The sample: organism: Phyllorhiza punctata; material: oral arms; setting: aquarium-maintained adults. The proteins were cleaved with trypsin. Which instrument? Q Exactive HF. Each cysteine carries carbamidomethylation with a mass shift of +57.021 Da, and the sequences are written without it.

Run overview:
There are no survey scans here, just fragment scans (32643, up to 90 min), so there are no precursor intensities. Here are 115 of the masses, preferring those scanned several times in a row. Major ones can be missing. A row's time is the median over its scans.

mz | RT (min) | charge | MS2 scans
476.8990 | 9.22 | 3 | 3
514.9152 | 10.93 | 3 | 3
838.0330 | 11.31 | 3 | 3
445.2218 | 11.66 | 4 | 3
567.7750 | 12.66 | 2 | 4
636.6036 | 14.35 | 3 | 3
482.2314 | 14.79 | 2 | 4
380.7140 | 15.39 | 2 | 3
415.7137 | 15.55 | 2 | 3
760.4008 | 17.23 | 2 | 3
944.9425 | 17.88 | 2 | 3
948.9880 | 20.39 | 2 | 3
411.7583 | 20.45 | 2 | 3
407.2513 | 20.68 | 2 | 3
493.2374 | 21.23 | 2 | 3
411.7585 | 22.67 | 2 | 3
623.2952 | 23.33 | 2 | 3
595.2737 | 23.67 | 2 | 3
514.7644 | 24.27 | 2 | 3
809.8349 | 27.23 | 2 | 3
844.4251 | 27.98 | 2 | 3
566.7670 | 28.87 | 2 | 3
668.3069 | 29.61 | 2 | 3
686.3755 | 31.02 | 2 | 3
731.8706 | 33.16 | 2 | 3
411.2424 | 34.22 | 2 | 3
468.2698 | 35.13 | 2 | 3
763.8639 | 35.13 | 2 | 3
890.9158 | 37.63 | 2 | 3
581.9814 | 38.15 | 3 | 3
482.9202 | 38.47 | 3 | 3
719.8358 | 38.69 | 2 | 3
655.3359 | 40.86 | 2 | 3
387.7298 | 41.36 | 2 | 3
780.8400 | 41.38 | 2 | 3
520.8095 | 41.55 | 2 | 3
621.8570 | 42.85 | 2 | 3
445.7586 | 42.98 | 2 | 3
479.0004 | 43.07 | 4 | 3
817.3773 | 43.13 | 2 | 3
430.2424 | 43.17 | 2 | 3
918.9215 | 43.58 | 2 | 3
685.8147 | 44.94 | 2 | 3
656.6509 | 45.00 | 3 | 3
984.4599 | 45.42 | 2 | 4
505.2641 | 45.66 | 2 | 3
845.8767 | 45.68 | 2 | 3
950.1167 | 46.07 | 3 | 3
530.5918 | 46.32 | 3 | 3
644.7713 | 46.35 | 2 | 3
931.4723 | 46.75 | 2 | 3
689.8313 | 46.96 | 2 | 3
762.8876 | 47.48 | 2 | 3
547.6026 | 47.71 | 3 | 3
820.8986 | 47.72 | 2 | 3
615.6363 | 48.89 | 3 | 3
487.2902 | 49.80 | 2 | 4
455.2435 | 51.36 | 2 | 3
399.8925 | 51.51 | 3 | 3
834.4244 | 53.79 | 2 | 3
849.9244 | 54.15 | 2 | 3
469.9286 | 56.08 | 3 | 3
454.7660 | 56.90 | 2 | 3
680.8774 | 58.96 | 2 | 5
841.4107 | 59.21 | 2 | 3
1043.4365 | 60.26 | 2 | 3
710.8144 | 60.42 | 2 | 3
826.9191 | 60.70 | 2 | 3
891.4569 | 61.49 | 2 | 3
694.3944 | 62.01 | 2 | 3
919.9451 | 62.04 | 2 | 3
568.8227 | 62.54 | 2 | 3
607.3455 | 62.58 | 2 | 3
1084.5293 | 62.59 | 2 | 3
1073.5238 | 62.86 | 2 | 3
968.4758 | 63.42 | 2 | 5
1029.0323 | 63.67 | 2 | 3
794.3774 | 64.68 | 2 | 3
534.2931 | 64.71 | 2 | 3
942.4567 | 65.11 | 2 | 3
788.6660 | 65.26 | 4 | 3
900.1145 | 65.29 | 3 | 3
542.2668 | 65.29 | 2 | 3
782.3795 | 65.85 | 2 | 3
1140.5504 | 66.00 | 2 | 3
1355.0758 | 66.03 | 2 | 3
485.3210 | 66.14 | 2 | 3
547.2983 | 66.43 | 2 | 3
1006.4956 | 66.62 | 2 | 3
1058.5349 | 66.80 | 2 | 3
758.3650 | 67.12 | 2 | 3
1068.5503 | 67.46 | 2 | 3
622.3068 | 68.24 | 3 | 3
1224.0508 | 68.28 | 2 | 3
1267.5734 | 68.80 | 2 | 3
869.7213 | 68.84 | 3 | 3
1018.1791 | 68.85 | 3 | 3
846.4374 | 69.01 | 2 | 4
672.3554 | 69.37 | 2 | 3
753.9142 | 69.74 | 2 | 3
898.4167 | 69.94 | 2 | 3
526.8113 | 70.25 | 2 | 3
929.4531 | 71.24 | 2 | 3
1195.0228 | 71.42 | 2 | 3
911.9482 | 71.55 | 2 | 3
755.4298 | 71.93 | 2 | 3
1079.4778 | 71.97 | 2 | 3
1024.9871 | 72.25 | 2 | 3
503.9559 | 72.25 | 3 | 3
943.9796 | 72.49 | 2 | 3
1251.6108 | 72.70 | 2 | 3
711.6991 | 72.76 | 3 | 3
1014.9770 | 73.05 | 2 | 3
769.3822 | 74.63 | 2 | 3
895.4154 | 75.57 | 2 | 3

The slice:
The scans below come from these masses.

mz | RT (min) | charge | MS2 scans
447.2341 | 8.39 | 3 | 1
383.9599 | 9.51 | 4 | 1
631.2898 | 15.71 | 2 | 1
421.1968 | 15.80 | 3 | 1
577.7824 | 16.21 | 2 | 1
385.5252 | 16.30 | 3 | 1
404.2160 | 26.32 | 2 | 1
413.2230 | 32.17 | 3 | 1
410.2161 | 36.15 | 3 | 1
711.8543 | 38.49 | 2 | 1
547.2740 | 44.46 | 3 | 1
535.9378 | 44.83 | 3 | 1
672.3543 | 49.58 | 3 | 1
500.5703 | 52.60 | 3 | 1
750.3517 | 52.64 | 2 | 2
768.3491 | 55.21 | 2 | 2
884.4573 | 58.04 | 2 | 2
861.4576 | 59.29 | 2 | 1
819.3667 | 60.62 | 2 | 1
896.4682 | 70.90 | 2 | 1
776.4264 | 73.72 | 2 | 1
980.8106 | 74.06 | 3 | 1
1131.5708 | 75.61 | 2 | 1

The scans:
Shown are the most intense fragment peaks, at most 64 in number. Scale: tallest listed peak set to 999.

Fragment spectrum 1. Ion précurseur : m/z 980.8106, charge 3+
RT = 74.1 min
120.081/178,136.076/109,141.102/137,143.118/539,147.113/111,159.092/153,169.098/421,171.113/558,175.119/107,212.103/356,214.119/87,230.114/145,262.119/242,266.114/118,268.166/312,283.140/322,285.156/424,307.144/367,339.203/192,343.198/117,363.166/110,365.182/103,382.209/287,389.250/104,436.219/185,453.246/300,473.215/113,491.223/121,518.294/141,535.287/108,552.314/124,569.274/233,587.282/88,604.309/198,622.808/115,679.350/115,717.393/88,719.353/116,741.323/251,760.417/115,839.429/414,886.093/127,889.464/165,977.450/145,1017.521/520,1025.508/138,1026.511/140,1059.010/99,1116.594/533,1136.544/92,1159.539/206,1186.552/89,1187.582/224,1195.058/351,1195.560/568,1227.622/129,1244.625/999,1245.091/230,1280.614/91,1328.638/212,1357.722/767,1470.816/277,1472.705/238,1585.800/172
Fragment ions: no assignments
Peptide: no reliable match

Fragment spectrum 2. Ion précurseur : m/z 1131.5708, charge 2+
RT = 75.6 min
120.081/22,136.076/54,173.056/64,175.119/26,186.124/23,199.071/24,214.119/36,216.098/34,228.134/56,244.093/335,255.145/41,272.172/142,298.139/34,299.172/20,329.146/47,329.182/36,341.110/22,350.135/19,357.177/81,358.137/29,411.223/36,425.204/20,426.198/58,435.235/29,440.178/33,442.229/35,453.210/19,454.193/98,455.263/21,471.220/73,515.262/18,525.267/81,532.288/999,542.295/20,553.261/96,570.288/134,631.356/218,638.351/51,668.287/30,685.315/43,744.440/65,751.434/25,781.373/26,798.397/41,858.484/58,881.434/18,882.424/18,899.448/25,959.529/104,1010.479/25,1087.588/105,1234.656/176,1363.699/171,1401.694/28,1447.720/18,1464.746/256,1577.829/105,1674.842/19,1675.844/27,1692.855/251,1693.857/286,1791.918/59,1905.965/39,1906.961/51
Fragment ions: 175.119 = y1+, 272.172 = y2+, 435.235 = y3+, 532.288 = y4+, 631.356 = y5+, 744.440 = y6+, 858.484 = y7+, 959.529 = y8+, 1087.588 = y9+, 1234.656 = y10+, 1363.699 = y11+, 1464.746 = y12+, 1577.829 = y13+, 1692.855 = y14+, 1791.918 = y15+, 1905.965 = y16+, 173.056 = b2+, 244.093 = b3+, 357.177 = b4+, 471.220 = b5+, 570.288 = b6+, 685.315 = b7+, 798.397 = b8+, 899.448 = b9+, 255.145 = y2-NH3+, 515.262 = y4-NH3+, 1447.720 = y12-NH3+, 1674.842 = y14-H2O+, 1675.844 = y14-NH3+, 453.210 = b5-H2O+, 454.193 = b5-NH3+, 553.261 = b6-NH3+, 668.287 = b7-NH3+, 781.373 = b8-NH3+, 881.434 = b9-H2O+, 882.424 = b9-NH3+, 1010.479 = b10-H2O+, 216.098 = a3+, 329.182 = a4+, 542.295 = a6+, 186.124 = internal-NV-CO, 214.119 = internal-NV, 228.134 = internal-LN, 299.172 = internal-ALN, 329.146 = internal-NVD, 442.229 = internal-LNVD, 120.081 = imm. F, 136.076 = imm. Y, 1693.857 = y14+ 13C, 1906.961 = y16+ 13C
Peptide: DGALNVDLTEFQTNLVPYPR (likely, 80%); else DGAINVDITEFQTNLVPYPR (unlikely, 15%)
I/L variants: identical fragment masses.

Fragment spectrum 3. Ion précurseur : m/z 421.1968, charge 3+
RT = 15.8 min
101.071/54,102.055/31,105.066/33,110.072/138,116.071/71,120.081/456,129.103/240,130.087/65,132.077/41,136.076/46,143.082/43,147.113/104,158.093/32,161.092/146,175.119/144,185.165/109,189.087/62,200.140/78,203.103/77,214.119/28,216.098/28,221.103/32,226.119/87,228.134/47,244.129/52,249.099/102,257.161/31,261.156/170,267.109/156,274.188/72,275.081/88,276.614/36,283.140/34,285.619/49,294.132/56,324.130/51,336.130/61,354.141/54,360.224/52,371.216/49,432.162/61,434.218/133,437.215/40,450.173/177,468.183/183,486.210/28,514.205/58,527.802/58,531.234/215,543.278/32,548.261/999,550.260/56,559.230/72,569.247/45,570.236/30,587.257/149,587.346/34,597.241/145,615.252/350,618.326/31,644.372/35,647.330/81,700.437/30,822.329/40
Fragment ions: 175.119 = y1+, 274.188 = y2+, 434.218 = y3+, 548.261 = y4+, 647.330 = y5+, 267.109 = b2+, 354.141 = b3+, 468.183 = b4+, 615.252 = b5+, 158.093 = y1-NH3+, 257.161 = y2-NH3+, 531.234 = y4-NH3+, 249.099 = b2-H2O+, 336.130 = b3-H2O+, 450.173 = b4-H2O+, 597.241 = b5-H2O+, 102.055 = a1+, 587.257 = a5+, 214.119 = internal-VN, 275.081 = internal-NC, 486.210 = internal-HSNF, 110.072 = imm. H, 120.081 = imm. F
Peptide: EHSNFVNCVR (confident, 99%)

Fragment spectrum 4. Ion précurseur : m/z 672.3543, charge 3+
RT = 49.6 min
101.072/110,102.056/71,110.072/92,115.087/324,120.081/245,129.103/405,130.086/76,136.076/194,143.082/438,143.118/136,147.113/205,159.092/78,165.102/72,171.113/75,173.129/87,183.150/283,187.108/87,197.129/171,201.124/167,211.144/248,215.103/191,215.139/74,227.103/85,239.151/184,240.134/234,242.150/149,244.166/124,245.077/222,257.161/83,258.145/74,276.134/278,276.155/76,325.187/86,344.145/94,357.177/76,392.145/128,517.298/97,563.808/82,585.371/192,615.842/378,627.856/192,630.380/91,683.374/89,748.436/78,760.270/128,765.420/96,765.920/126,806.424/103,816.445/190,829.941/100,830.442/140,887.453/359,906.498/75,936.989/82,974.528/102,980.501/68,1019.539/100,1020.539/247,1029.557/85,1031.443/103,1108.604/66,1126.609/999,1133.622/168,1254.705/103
Fragment ions: no assignments
Peptide: unidentified

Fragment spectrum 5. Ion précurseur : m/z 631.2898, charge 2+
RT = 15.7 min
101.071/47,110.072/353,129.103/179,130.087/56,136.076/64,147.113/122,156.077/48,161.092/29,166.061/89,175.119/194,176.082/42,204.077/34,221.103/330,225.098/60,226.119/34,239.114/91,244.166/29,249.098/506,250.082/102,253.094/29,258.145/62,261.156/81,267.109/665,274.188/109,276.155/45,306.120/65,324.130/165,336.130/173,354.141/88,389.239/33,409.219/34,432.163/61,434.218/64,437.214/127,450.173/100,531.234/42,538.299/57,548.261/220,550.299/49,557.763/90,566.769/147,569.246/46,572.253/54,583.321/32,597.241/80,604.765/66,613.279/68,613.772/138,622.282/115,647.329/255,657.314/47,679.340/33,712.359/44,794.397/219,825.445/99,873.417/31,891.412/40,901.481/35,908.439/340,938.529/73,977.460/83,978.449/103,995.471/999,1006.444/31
Same neutral mass as scan 3, at another charge and at about the same time. Shared peaks include scan 3's b2+, b3+, y1+, y2+, y3+, y4+ and y5+.
Fragment ions: 175.119 = y1+, 274.188 = y2+, 434.218 = y3+, 548.261 = y4+, 647.329 = y5+, 794.397 = y6+, 908.439 = y7+, 995.471 = y8+, 566.769 = y9++, 267.109 = b2+, 354.141 = b3+, 531.234 = y4-NH3+, 891.412 = y7-NH3+, 977.460 = y8-H2O+, 978.449 = y8-NH3+, 557.763 = y9-H2O++, 249.098 = b2-H2O+, 336.130 = b3-H2O+, 450.173 = b4-H2O+, 597.241 = b5-H2O+, 239.114 = a2+, 622.282 = prec-H2O++, 225.098 = internal-HS, 110.072 = imm. H
Peptide: EHSNFVNCVR (confident, 99%)

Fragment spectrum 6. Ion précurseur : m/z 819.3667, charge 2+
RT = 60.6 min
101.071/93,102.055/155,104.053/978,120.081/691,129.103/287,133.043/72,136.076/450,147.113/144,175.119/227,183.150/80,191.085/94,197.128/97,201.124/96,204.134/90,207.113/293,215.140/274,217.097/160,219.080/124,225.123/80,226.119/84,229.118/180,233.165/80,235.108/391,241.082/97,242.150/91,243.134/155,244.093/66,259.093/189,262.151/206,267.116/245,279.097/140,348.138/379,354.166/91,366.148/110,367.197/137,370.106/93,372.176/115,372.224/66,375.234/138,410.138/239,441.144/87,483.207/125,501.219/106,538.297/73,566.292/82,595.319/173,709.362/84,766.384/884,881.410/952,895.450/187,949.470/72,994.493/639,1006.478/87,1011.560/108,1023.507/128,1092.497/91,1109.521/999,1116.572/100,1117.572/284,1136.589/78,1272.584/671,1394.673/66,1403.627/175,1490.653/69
Fragment ions: 175.119 = y1+, 262.151 = y2+, 375.234 = y3+, 538.297 = y4+, 595.319 = y5+, 709.362 = y6+, 766.384 = y7+, 881.410 = y8+, 994.493 = y9+, 1109.521 = y10+, 1272.584 = y11+, 1403.627 = y12+, 1490.653 = y13+, 235.108 = b2+, 366.148 = b3+, 1092.497 = y10-NH3+, 217.097 = b2-H2O+, 348.138 = b3-H2O+, 207.113 = a2+, 191.085 = internal-SM-CO, 201.124 = internal-IS, 219.080 = internal-SM, 229.118 = internal-DL, 279.097 = internal-YD, 410.138 = internal-MYD, 104.053 = imm. M, 120.081 = imm. F, 136.076 = imm. Y
Peptide: FSMYDLDGNGYISR (confident, 99%)

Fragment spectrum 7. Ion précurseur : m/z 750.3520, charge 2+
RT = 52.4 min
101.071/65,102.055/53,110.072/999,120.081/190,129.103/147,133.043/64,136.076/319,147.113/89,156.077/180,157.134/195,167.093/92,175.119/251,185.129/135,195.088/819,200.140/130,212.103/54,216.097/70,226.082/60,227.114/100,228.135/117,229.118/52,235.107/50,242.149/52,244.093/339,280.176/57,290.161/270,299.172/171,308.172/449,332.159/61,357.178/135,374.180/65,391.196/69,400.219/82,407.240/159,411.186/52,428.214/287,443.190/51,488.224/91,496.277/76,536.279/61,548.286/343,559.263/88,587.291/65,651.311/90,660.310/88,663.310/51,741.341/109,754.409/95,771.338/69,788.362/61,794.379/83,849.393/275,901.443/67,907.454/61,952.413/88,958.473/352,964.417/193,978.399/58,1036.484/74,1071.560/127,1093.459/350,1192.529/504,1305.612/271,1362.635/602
Fragment ions: 175.119 = y1+, 548.286 = y4+, 663.310 = y5+, 849.393 = y6+, 964.417 = y7+, 1093.459 = y8+, 1192.529 = y9+, 1305.612 = y10+, 1362.635 = y11+, 195.088 = b2+, 308.172 = b3+, 407.240 = b4+, 536.279 = b5+, 651.311 = b6+, 952.413 = b8+, 290.161 = b3-H2O+, 167.093 = a2+, 280.176 = a3+, 741.341 = prec-H2O++, 229.118 = internal-VE, 102.055 = imm. E, 110.072 = imm. H
Peptide: HGIVEDWDLMER (confident, 98%)

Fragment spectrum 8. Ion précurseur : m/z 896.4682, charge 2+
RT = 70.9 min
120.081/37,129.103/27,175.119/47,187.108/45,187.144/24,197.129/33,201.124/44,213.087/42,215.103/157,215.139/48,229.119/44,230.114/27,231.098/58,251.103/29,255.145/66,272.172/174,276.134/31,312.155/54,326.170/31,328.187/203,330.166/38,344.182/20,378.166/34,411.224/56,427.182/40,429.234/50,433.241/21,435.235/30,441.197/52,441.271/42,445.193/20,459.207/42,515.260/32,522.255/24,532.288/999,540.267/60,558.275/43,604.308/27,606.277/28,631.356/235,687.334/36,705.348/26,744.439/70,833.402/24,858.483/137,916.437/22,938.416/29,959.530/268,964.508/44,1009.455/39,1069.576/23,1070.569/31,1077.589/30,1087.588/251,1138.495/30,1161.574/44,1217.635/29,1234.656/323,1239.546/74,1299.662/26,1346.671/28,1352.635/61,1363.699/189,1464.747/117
Fragment ions: 175.119 = y1+, 272.172 = y2+, 435.235 = y3+, 532.288 = y4+, 631.356 = y5+, 744.439 = y6+, 858.483 = y7+, 959.530 = y8+, 1087.588 = y9+, 1234.656 = y10+, 1363.699 = y11+, 1464.747 = y12+, 215.103 = b2+, 328.187 = b3+, 429.234 = b4+, 558.275 = b5+, 705.348 = b6+, 833.402 = b7+, 1161.574 = b10+, 255.145 = y2-NH3+, 515.260 = y4-NH3+, 1069.576 = y9-H2O+, 1070.569 = y9-NH3+, 1217.635 = y10-NH3+, 1346.671 = y11-NH3+, 411.224 = b4-H2O+, 540.267 = b5-H2O+, 687.334 = b6-H2O+, 916.437 = b8-H2O+, 187.108 = a2+, 187.144 = internal-LT-CO, 197.129 = internal-VP, 201.124 = internal-DL-CO, 213.087 = internal-TE-H2O, 215.139 = internal-LT, 229.119 = internal-DL, 230.114 = internal-QT, 231.098 = internal-TE, 276.134 = internal-FQ, 312.155 = internal-DLT-H2O, 326.170 = internal-LTE-H2O, 330.166 = internal-DLT, 344.182 = internal-LTE, 378.166 = internal-TEF, 459.207 = internal-DLTE, 120.081 = imm. F
Peptide: VDLTEFQTNLVPYPR (likely, 80%); else VDITEFQTNLVPYPR (unlikely, 15%)
I/L variants: identical fragment masses.

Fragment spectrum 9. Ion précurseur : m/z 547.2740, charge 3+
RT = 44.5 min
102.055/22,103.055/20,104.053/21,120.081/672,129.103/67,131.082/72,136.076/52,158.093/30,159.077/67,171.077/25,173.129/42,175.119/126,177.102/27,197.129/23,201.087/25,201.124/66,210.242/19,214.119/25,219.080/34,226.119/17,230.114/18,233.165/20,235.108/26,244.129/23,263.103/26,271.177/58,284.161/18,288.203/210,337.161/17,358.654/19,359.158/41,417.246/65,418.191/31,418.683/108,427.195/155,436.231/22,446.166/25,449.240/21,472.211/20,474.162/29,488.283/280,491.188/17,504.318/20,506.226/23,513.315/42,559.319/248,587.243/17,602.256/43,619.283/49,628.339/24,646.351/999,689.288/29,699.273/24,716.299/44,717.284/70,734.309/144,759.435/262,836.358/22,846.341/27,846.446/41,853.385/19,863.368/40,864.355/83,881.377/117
Fragment ions: 175.119 = y1+, 288.203 = y2+, 417.246 = y3+, 488.283 = y4+, 559.319 = y5+, 646.351 = y6+, 759.435 = y7+, 263.103 = b2+, 506.226 = b4+, 734.309 = b7+, 881.377 = b8+, 158.093 = y1-NH3+, 271.177 = y2-NH3+, 628.339 = y6-H2O+, 716.299 = b7-H2O+, 717.284 = b7-NH3+, 358.654 = b7-H2O++, 863.368 = b8-H2O+, 864.355 = b8-NH3+, 235.108 = a2+, 853.385 = a8+, 131.082 = internal-SA-CO, 159.077 = internal-SA, 173.129 = internal-IS-CO, 201.087 = internal-AE, 201.124 = internal-IS, 230.114 = internal-SAA, 244.129 = internal-DK, 359.158 = internal-DKD, 102.055 = imm. E, 120.081 = imm. F
Peptide: FDKDGNGFISAAELR (confident, 99%)

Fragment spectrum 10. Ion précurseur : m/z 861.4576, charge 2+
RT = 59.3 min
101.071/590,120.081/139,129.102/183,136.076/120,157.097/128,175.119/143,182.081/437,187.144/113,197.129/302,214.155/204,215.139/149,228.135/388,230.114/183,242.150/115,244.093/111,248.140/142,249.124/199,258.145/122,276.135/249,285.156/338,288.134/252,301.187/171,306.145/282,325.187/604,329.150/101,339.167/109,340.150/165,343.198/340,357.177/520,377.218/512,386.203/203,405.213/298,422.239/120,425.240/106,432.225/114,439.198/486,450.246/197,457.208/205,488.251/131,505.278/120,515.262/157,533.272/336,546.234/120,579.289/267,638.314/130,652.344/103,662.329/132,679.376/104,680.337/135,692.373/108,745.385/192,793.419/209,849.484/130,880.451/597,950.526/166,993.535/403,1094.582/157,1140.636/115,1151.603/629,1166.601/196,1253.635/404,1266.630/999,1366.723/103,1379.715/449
Fragment ions: 175.119 = y1+, 450.246 = y3+, 579.289 = y4+, 692.373 = y5+, 793.419 = y6+, 880.451 = y7+, 993.535 = y8+, 1094.582 = y9+, 1151.603 = y10+, 1266.630 = y11+, 1379.715 = y12+, 215.139 = b2+, 343.198 = b3+, 745.385 = y13-H2O++, 197.129 = b2-H2O+, 325.187 = b3-H2O+, 187.144 = a2+, 357.177 = internal-QID, 101.071 = imm. Q, 120.081 = imm. F
Peptide: LTQIDGTLSTIEFQR (confident, 99%)

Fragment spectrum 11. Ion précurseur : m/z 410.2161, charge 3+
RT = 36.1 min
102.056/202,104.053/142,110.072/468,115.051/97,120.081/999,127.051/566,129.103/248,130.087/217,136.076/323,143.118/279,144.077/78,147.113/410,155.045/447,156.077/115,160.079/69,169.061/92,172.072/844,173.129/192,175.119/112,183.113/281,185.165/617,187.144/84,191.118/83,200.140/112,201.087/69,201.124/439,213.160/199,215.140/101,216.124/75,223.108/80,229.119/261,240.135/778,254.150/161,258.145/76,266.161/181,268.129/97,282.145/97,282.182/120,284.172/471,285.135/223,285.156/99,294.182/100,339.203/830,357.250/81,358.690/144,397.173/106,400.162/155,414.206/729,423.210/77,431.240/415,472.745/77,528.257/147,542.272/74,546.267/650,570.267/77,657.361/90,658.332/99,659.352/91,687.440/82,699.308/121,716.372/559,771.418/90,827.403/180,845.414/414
Fragment ions: 147.113 = y1+, 284.172 = y2+, 431.240 = y3+, 216.124 = y3++, 546.267 = y4+, 659.352 = y5+, 716.372 = y6+, 358.690 = y6++, 845.414 = y7+, 423.210 = y7++, 472.745 = y8++, 172.072 = b2+, 285.156 = b3+, 129.103 = y1-H2O+, 130.087 = y1-NH3+, 266.161 = y2-H2O+, 528.257 = y4-H2O+, 827.403 = y7-H2O+, 155.045 = b2-NH3+, 268.129 = b3-NH3+, 144.077 = a2+, 185.165 = internal-LV-CO, 201.124 = internal-VE-CO, 213.160 = internal-LV, 229.119 = internal-VE, 285.135 = internal-FH, 400.162 = internal-DFH, 102.056 = imm. E, 110.072 = imm. H, 120.081 = imm. F
Peptide: GNLVEGIDFHK (confident, 99%)

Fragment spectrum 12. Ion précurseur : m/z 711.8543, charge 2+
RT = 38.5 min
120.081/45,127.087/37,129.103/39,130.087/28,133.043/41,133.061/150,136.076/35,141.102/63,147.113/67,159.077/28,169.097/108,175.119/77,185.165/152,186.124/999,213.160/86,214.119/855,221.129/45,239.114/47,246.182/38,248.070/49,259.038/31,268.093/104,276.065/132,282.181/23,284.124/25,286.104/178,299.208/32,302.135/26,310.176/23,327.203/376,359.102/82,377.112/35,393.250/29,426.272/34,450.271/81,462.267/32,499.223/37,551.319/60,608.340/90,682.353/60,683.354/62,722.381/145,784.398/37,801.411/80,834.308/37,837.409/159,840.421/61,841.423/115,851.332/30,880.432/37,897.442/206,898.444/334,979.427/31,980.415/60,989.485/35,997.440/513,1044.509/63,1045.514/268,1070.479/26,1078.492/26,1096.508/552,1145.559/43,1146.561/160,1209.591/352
Fragment ions: 147.113 = y1+, 246.182 = y2+, 393.250 = y3+, 450.271 = y4+, 551.319 = y5+, 608.340 = y6+, 722.381 = y7+, 837.409 = y8+, 997.440 = y9+, 499.223 = y9++, 1096.508 = y10+, 1209.591 = y11+, 214.119 = b2+, 327.203 = b3+, 426.272 = b4+, 129.103 = y1-H2O+, 130.087 = y1-NH3+, 979.427 = y9-H2O+, 980.415 = y9-NH3+, 1078.492 = y10-H2O+, 310.176 = b3-NH3+, 186.124 = a2+, 299.208 = a3+, 159.077 = internal-GT, 185.165 = internal-VI-CO, 213.160 = internal-VI, 248.070 = internal-CD-CO, 276.065 = internal-CD, 120.081 = imm. F, 133.043 = imm. C(cam)
Peptide: NVIVCDNGTGFVK (confident, 99%)

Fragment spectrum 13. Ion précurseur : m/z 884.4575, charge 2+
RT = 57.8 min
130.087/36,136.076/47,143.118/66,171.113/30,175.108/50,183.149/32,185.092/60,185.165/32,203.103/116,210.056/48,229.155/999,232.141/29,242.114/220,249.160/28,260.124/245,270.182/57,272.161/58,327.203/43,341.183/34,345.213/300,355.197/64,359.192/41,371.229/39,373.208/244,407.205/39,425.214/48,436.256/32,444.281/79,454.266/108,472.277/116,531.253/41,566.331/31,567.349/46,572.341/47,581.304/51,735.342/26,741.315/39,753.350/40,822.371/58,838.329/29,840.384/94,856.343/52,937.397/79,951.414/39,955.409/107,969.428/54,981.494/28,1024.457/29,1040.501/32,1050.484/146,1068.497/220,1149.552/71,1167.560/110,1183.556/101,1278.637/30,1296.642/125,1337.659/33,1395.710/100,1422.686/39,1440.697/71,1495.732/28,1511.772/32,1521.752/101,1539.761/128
Fragment ions: 229.155 = y2+, 566.331 = y5+, 981.494 = y10+, 1183.556 = y12+, 1296.642 = y13+, 1395.710 = y14+, 203.103 = b2+, 260.124 = b3+, 373.208 = b4+, 472.277 = b5+, 1440.697 = b15+, 1539.761 = b16+, 1278.637 = y13-H2O+, 185.092 = b2-H2O+, 242.114 = b3-H2O+, 355.197 = b4-H2O+, 454.266 = b5-H2O+, 567.349 = b6-H2O+, 1422.686 = b15-H2O+, 1521.752 = b16-H2O+, 175.108 = a2+, 345.213 = a4+, 444.281 = a5+, 1511.772 = a16+, 143.118 = internal-GI-CO, 171.113 = internal-GI, 270.182 = internal-GIV, 272.161 = internal-TGI, 371.229 = internal-TGIV, 425.214 = internal-VSHT
Peptide: TTGIVLDSGDGVSHTVPI (confident, 99%)

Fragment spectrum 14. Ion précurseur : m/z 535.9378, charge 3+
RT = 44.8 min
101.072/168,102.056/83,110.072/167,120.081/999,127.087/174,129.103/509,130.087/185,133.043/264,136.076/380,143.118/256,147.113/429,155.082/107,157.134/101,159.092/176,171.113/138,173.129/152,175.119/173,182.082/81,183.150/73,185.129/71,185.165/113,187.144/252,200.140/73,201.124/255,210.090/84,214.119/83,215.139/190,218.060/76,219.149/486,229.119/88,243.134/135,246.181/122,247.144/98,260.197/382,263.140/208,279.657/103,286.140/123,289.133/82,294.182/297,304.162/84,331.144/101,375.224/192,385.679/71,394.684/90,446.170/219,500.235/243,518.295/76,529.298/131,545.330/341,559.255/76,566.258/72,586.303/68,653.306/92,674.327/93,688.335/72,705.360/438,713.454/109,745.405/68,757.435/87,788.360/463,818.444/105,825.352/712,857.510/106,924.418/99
Fragment ions: 147.113 = y1+, 260.197 = y2+, 187.144 = y3++, 545.330 = y5+, 705.360 = y6+, 818.444 = y7+, 243.134 = b2+, 586.303 = b5+, 788.360 = b7+, 129.103 = y1-H2O+, 130.087 = y1-NH3+, 688.335 = y6-NH3+, 215.139 = a2+, 286.140 = internal-DGI, 446.170 = internal-ICDG, 102.056 = imm. E, 133.043 = imm. C(cam)
Peptide: IETELSDICDGILK (confident, 99%)

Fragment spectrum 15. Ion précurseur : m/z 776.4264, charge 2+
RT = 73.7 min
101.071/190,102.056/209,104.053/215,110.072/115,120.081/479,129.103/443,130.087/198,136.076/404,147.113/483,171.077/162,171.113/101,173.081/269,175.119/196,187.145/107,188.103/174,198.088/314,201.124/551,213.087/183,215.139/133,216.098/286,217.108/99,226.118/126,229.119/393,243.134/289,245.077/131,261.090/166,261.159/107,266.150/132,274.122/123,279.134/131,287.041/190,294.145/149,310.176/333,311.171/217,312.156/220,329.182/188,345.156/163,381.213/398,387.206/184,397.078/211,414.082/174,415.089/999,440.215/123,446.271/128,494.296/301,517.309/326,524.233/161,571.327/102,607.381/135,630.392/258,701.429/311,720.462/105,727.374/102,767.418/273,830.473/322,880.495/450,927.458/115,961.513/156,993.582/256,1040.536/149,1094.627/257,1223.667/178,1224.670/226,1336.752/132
Fragment ions: 147.113 = y1+, 310.176 = y2+, 381.213 = y3+, 494.296 = y4+, 607.381 = y5+, 720.462 = y6+, 880.495 = y7+, 993.582 = y8+, 1094.627 = y9+, 1223.667 = y10+, 1336.752 = y11+, 216.098 = b2+, 329.182 = b3+, 129.103 = y1-H2O+, 130.087 = y1-NH3+, 198.088 = b2-H2O+, 311.171 = b3-H2O+, 312.156 = b3-NH3+, 440.215 = b4-H2O+, 927.458 = b8-H2O+, 1040.536 = b9-H2O+, 1224.670 = b11-H2O+, 101.071 = a1+, 188.103 = a2+, 767.418 = prec-H2O++, 187.145 = internal-TI-CO, 201.124 = internal-SL, 215.139 = internal-TI, 243.134 = internal-LE, 274.122 = internal-IC, 387.206 = internal-ICL, 102.056 = imm. E, 136.076 = imm. Y
Peptide: QSLETICLLLAYK (likely, 75%); else QSIETICLLLAYK (unlikely, 25%)
I/L variants: identical fragment masses.

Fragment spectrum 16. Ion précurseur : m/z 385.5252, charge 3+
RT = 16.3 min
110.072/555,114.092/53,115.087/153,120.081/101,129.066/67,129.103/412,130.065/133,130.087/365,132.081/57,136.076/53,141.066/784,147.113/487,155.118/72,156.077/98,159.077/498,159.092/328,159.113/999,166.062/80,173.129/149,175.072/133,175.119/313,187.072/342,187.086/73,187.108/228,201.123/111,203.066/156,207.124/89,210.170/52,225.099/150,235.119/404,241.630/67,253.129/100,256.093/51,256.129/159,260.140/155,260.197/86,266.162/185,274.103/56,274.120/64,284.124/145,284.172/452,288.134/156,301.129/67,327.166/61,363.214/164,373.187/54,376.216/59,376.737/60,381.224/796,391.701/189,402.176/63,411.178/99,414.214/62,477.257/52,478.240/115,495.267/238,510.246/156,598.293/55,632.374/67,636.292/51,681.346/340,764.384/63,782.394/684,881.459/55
Fragment ions: 147.113 = y1+, 284.172 = y2+, 381.224 = y3+, 495.267 = y4+, 681.346 = y5+, 782.394 = y6+, 391.701 = y6++, 881.459 = y7+, 187.072 = b2+, 274.103 = b3+, 129.103 = y1-H2O+, 130.087 = y1-NH3+, 266.162 = y2-H2O+, 363.214 = y3-H2O+, 477.257 = y4-H2O+, 478.240 = y4-NH3+, 764.384 = y6-H2O+, 256.093 = b3-H2O+, 159.077 = a2+, 159.113 = internal-SV-CO, 173.129 = internal-VT-CO, 175.072 = internal-DS-CO, 187.108 = internal-SV, 201.123 = internal-VT, 203.066 = internal-DS, 207.124 = internal-PH-CO, 235.119 = internal-PH, 260.140 = internal-TW-CO, 288.134 = internal-TW, 301.129 = internal-WN, 402.176 = internal-TWN, 110.072 = imm. H, 159.092 = imm. W
Peptide: ADSVTWNPHK (confident, 99%)

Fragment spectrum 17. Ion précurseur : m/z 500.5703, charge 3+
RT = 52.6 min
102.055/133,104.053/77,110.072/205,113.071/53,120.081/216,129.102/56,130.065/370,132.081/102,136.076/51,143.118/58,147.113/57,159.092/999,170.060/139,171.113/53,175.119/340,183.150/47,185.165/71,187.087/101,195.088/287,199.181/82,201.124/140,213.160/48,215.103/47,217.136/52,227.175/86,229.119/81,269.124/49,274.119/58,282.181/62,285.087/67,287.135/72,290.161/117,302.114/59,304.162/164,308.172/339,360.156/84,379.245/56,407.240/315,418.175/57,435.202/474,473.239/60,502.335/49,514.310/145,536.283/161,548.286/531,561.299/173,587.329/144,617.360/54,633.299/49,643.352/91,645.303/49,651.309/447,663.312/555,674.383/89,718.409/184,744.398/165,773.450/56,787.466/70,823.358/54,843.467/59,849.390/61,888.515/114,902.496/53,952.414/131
Same neutral mass as scan 7, at another charge and at about the same time. Shared peaks include that scan's b4+, b5+, b6+, b8+, y1+, y4+, y5+ and y6+.
Fragment ions: 175.119 = y1+, 304.162 = y2+, 435.202 = y3+, 548.286 = y4+, 663.312 = y5+, 849.390 = y6+, 195.088 = b2+, 308.172 = b3+, 407.240 = b4+, 536.283 = b5+, 651.309 = b6+, 952.414 = b8+, 287.135 = y2-NH3+, 418.175 = y3-NH3+, 645.303 = y5-H2O+, 290.161 = b3-H2O+, 633.299 = b6-H2O+, 379.245 = a4+, 143.118 = internal-GI-CO, 171.113 = internal-GI, 185.165 = internal-IV-CO, 201.124 = internal-VE-CO, 213.160 = internal-IV, 229.119 = internal-VE, 274.119 = internal-DW-CO, 302.114 = internal-DW, 360.156 = internal-DLM, 102.055 = imm. E, 104.053 = imm. M, 110.072 = imm. H, 159.092 = imm. W
Peptide: HGIVEDWDLMER (confident, 98%)

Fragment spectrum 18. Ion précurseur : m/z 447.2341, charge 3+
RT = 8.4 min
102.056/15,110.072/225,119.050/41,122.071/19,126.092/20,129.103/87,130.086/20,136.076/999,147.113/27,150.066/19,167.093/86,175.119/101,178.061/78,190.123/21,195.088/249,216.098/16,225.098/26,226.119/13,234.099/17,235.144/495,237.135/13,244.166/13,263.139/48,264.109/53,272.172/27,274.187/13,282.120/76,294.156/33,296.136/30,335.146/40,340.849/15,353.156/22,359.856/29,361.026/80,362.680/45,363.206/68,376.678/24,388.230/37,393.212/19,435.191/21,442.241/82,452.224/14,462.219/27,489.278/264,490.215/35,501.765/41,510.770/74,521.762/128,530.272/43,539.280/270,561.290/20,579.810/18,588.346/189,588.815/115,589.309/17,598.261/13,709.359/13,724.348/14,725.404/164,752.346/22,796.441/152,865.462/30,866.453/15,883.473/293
Fragment ions: 175.119 = y1+, 274.187 = y2+, 388.230 = y3+, 489.278 = y4+, 588.346 = y5+, 725.404 = y6+, 363.206 = y6++, 796.441 = y7+, 883.473 = y8+, 442.241 = y8++, 510.770 = y9++, 340.849 = y9+++, 539.280 = y10++, 359.856 = y10+++, 588.815 = y11++, 263.139 = b2+, 752.346 = b7+, 376.678 = b7++, 865.462 = y8-H2O+, 866.453 = y8-NH3+, 501.765 = y9-H2O++, 530.272 = y10-H2O++, 579.810 = y11-H2O++, 235.144 = a2+, 724.348 = a7+, 167.093 = internal-GH-CO, 195.088 = internal-GH, 216.098 = internal-TN, 225.098 = internal-HS, 237.135 = internal-HV, 264.109 = internal-GHS-H2O, 282.120 = internal-GHS, 294.156 = internal-VGH, 296.136 = internal-HSA, 353.156 = internal-GHSA, 452.224 = internal-HVTN, 110.072 = imm. H, 136.076 = imm. Y
Peptide: YVGHSAHVTNVR (confident, 99%)

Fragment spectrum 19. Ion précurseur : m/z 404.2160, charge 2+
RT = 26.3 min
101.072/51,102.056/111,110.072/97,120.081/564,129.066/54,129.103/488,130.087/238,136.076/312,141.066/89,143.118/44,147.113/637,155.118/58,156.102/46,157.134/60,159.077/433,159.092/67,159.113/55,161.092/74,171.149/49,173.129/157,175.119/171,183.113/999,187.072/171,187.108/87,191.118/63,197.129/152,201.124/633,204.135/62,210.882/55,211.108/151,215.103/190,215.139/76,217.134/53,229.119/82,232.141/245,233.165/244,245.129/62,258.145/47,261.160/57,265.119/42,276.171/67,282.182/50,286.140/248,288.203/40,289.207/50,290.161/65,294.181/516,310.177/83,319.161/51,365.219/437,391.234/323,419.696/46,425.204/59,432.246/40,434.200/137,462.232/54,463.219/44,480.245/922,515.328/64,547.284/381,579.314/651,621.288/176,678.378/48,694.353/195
Fragment ions: no assignments
Peptide: no confident match

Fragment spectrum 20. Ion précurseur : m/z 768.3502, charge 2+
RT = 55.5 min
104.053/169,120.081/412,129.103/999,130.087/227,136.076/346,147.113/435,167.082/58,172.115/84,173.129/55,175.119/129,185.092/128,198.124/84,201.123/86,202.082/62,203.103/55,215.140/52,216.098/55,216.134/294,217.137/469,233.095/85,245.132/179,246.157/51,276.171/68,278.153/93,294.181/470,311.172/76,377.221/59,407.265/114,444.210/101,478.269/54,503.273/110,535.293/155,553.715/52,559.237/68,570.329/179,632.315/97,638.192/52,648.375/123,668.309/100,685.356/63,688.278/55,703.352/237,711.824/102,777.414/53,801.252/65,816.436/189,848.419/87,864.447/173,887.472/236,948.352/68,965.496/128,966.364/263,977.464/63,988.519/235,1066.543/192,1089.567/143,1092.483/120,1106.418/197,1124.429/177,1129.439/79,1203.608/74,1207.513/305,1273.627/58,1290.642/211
Fragment ions: 147.113 = y1+, 294.181 = y2+, 407.265 = y3+, 570.329 = y4+, 685.356 = y5+, 848.419 = y6+, 977.464 = y7+, 1092.483 = y8+, 1207.513 = y9+, 129.103 = y1-H2O+, 130.087 = y1-NH3+, 276.171 = y2-H2O+, 120.081 = imm. F, 136.076 = imm. Y
Peptide: GNRDDEYDYLFK selected as M+1 (possible, 55%); else SIM[Oxidation]NPEYDYLFK (possible, 45%)
Another sequence also explains some of the peaks.

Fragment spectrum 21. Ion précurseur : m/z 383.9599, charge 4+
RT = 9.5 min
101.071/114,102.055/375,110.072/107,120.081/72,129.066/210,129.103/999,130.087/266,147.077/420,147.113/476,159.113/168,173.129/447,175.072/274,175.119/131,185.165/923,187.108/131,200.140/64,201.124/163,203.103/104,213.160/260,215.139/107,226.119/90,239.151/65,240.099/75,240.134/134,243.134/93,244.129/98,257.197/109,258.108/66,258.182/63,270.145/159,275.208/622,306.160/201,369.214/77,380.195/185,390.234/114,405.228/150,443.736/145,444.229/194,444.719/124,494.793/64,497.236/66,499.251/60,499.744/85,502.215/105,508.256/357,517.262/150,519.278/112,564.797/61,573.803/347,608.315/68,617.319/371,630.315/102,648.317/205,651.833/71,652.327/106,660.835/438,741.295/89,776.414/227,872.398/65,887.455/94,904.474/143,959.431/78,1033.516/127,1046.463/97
Fragment ions: 147.113 = y1+, 519.278 = y4+, 648.317 = y5+, 776.414 = y6+, 904.474 = y7+, 1033.516 = y8+, 517.262 = y8++, 573.803 = y9++, 617.319 = y10++, 660.835 = y11++, 213.160 = b2+, 129.103 = y1-H2O+, 130.087 = y1-NH3+, 630.315 = y5-H2O+, 380.195 = y6-NH3++, 887.455 = y7-NH3+, 443.736 = y7-H2O++, 444.229 = y7-NH3++, 508.256 = y8-H2O++, 564.797 = y9-H2O++, 608.315 = y10-H2O++, 651.833 = y11-H2O++, 652.327 = y11-NH3++, 369.214 = b4-H2O+, 185.165 = a2+, 101.071 = imm. Q, 102.055 = imm. E
Peptide: IVSSIEQKEESRK (probable, 90%)

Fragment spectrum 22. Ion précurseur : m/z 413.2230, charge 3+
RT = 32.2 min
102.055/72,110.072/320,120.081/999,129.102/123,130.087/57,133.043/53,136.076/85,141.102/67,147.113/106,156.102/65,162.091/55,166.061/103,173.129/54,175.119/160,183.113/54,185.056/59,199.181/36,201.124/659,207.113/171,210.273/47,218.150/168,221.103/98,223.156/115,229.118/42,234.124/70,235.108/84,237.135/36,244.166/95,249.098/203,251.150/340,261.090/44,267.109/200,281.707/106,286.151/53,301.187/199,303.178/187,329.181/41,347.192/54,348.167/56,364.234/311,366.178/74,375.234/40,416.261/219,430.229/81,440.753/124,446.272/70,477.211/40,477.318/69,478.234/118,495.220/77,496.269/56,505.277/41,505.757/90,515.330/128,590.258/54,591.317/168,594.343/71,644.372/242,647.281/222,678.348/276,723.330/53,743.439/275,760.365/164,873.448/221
Fragment ions: 175.119 = y1+, 303.178 = y2+, 416.261 = y3+, 515.330 = y4+, 644.372 = y5+, 743.439 = y6+, 440.753 = y7++, 505.277 = y8++, 229.118 = b2+, 495.220 = b4+, 723.330 = b6+, 286.151 = y2-NH3+, 496.269 = y8-H2O++, 477.211 = b4-H2O+, 201.124 = a2+, 348.167 = internal-EHV-H2O, 366.178 = internal-EHV, 102.055 = imm. E, 110.072 = imm. H
Peptide: DLEHVEVLQR (confident, 99%)

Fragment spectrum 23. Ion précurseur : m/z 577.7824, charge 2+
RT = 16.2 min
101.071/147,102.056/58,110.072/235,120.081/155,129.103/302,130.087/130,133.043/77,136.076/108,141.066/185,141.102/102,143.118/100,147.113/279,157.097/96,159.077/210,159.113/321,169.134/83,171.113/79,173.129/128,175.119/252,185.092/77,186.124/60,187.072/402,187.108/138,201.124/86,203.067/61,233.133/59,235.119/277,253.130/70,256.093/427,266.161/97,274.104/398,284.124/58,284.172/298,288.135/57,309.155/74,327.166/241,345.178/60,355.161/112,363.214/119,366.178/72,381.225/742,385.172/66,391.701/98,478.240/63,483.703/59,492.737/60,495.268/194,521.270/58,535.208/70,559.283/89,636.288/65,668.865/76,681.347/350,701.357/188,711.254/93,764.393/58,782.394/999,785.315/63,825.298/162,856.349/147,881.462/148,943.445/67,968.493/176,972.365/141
Same neutral mass as scan 16, in a different charge state and at about the same time. Shared peaks include that scan's y1+, y2+, y3+, y4+, y5+, y6+, y6++ and y7+.
Fragment ions: 147.113 = y1+, 284.172 = y2+, 381.225 = y3+, 495.268 = y4+, 681.347 = y5+, 782.394 = y6+, 391.701 = y6++, 881.462 = y7+, 968.493 = y8+, 187.072 = b2+, 274.104 = b3+, 129.103 = y1-H2O+, 130.087 = y1-NH3+, 266.161 = y2-H2O+, 363.214 = y3-H2O+, 478.240 = y4-NH3+, 256.093 = b3-H2O+, 355.161 = b4-H2O+, 159.077 = a2+, 159.113 = internal-SV-CO, 173.129 = internal-VT-CO, 187.108 = internal-SV, 201.124 = internal-VT, 203.067 = internal-DS, 235.119 = internal-PH, 288.135 = internal-TW, 110.072 = imm. H
Peptide: ADSVTWNPHK (confident, 99%)

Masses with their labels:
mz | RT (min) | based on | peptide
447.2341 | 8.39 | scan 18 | YVGHSAHVTNVR
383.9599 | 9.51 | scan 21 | IVSSIEQKEESRK
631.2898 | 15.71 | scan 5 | EHSNFVNCVR
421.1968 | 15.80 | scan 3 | EHSNFVNCVR
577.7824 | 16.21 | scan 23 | ADSVTWNPHK
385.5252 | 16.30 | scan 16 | ADSVTWNPHK
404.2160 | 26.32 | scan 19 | unknown
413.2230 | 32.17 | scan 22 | DLEHVEVLQR
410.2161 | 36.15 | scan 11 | GNLVEGIDFHK
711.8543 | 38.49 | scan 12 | NVIVCDNGTGFVK
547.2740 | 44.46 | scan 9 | FDKDGNGFISAAELR
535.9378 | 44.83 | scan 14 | IETELSDICDGILK
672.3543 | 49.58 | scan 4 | unknown
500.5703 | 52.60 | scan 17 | HGIVEDWDLMER
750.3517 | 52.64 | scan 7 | HGIVEDWDLMER
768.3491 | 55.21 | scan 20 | GNRDDEYDYLFK selected as M+1 (uncertain)
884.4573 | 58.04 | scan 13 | TTGIVLDSGDGVSHTVPI
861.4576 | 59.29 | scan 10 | LTQIDGTLSTIEFQR
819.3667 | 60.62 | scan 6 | FSMYDLDGNGYISR
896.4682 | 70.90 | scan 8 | VDLTEFQTNLVPYPR (I or L uncertain)
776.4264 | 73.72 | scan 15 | QSLETICLLLAYK (I or L uncertain)
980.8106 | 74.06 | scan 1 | unknown
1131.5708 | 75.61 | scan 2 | DGALNVDLTEFQTNLVPYPR (I or L uncertain)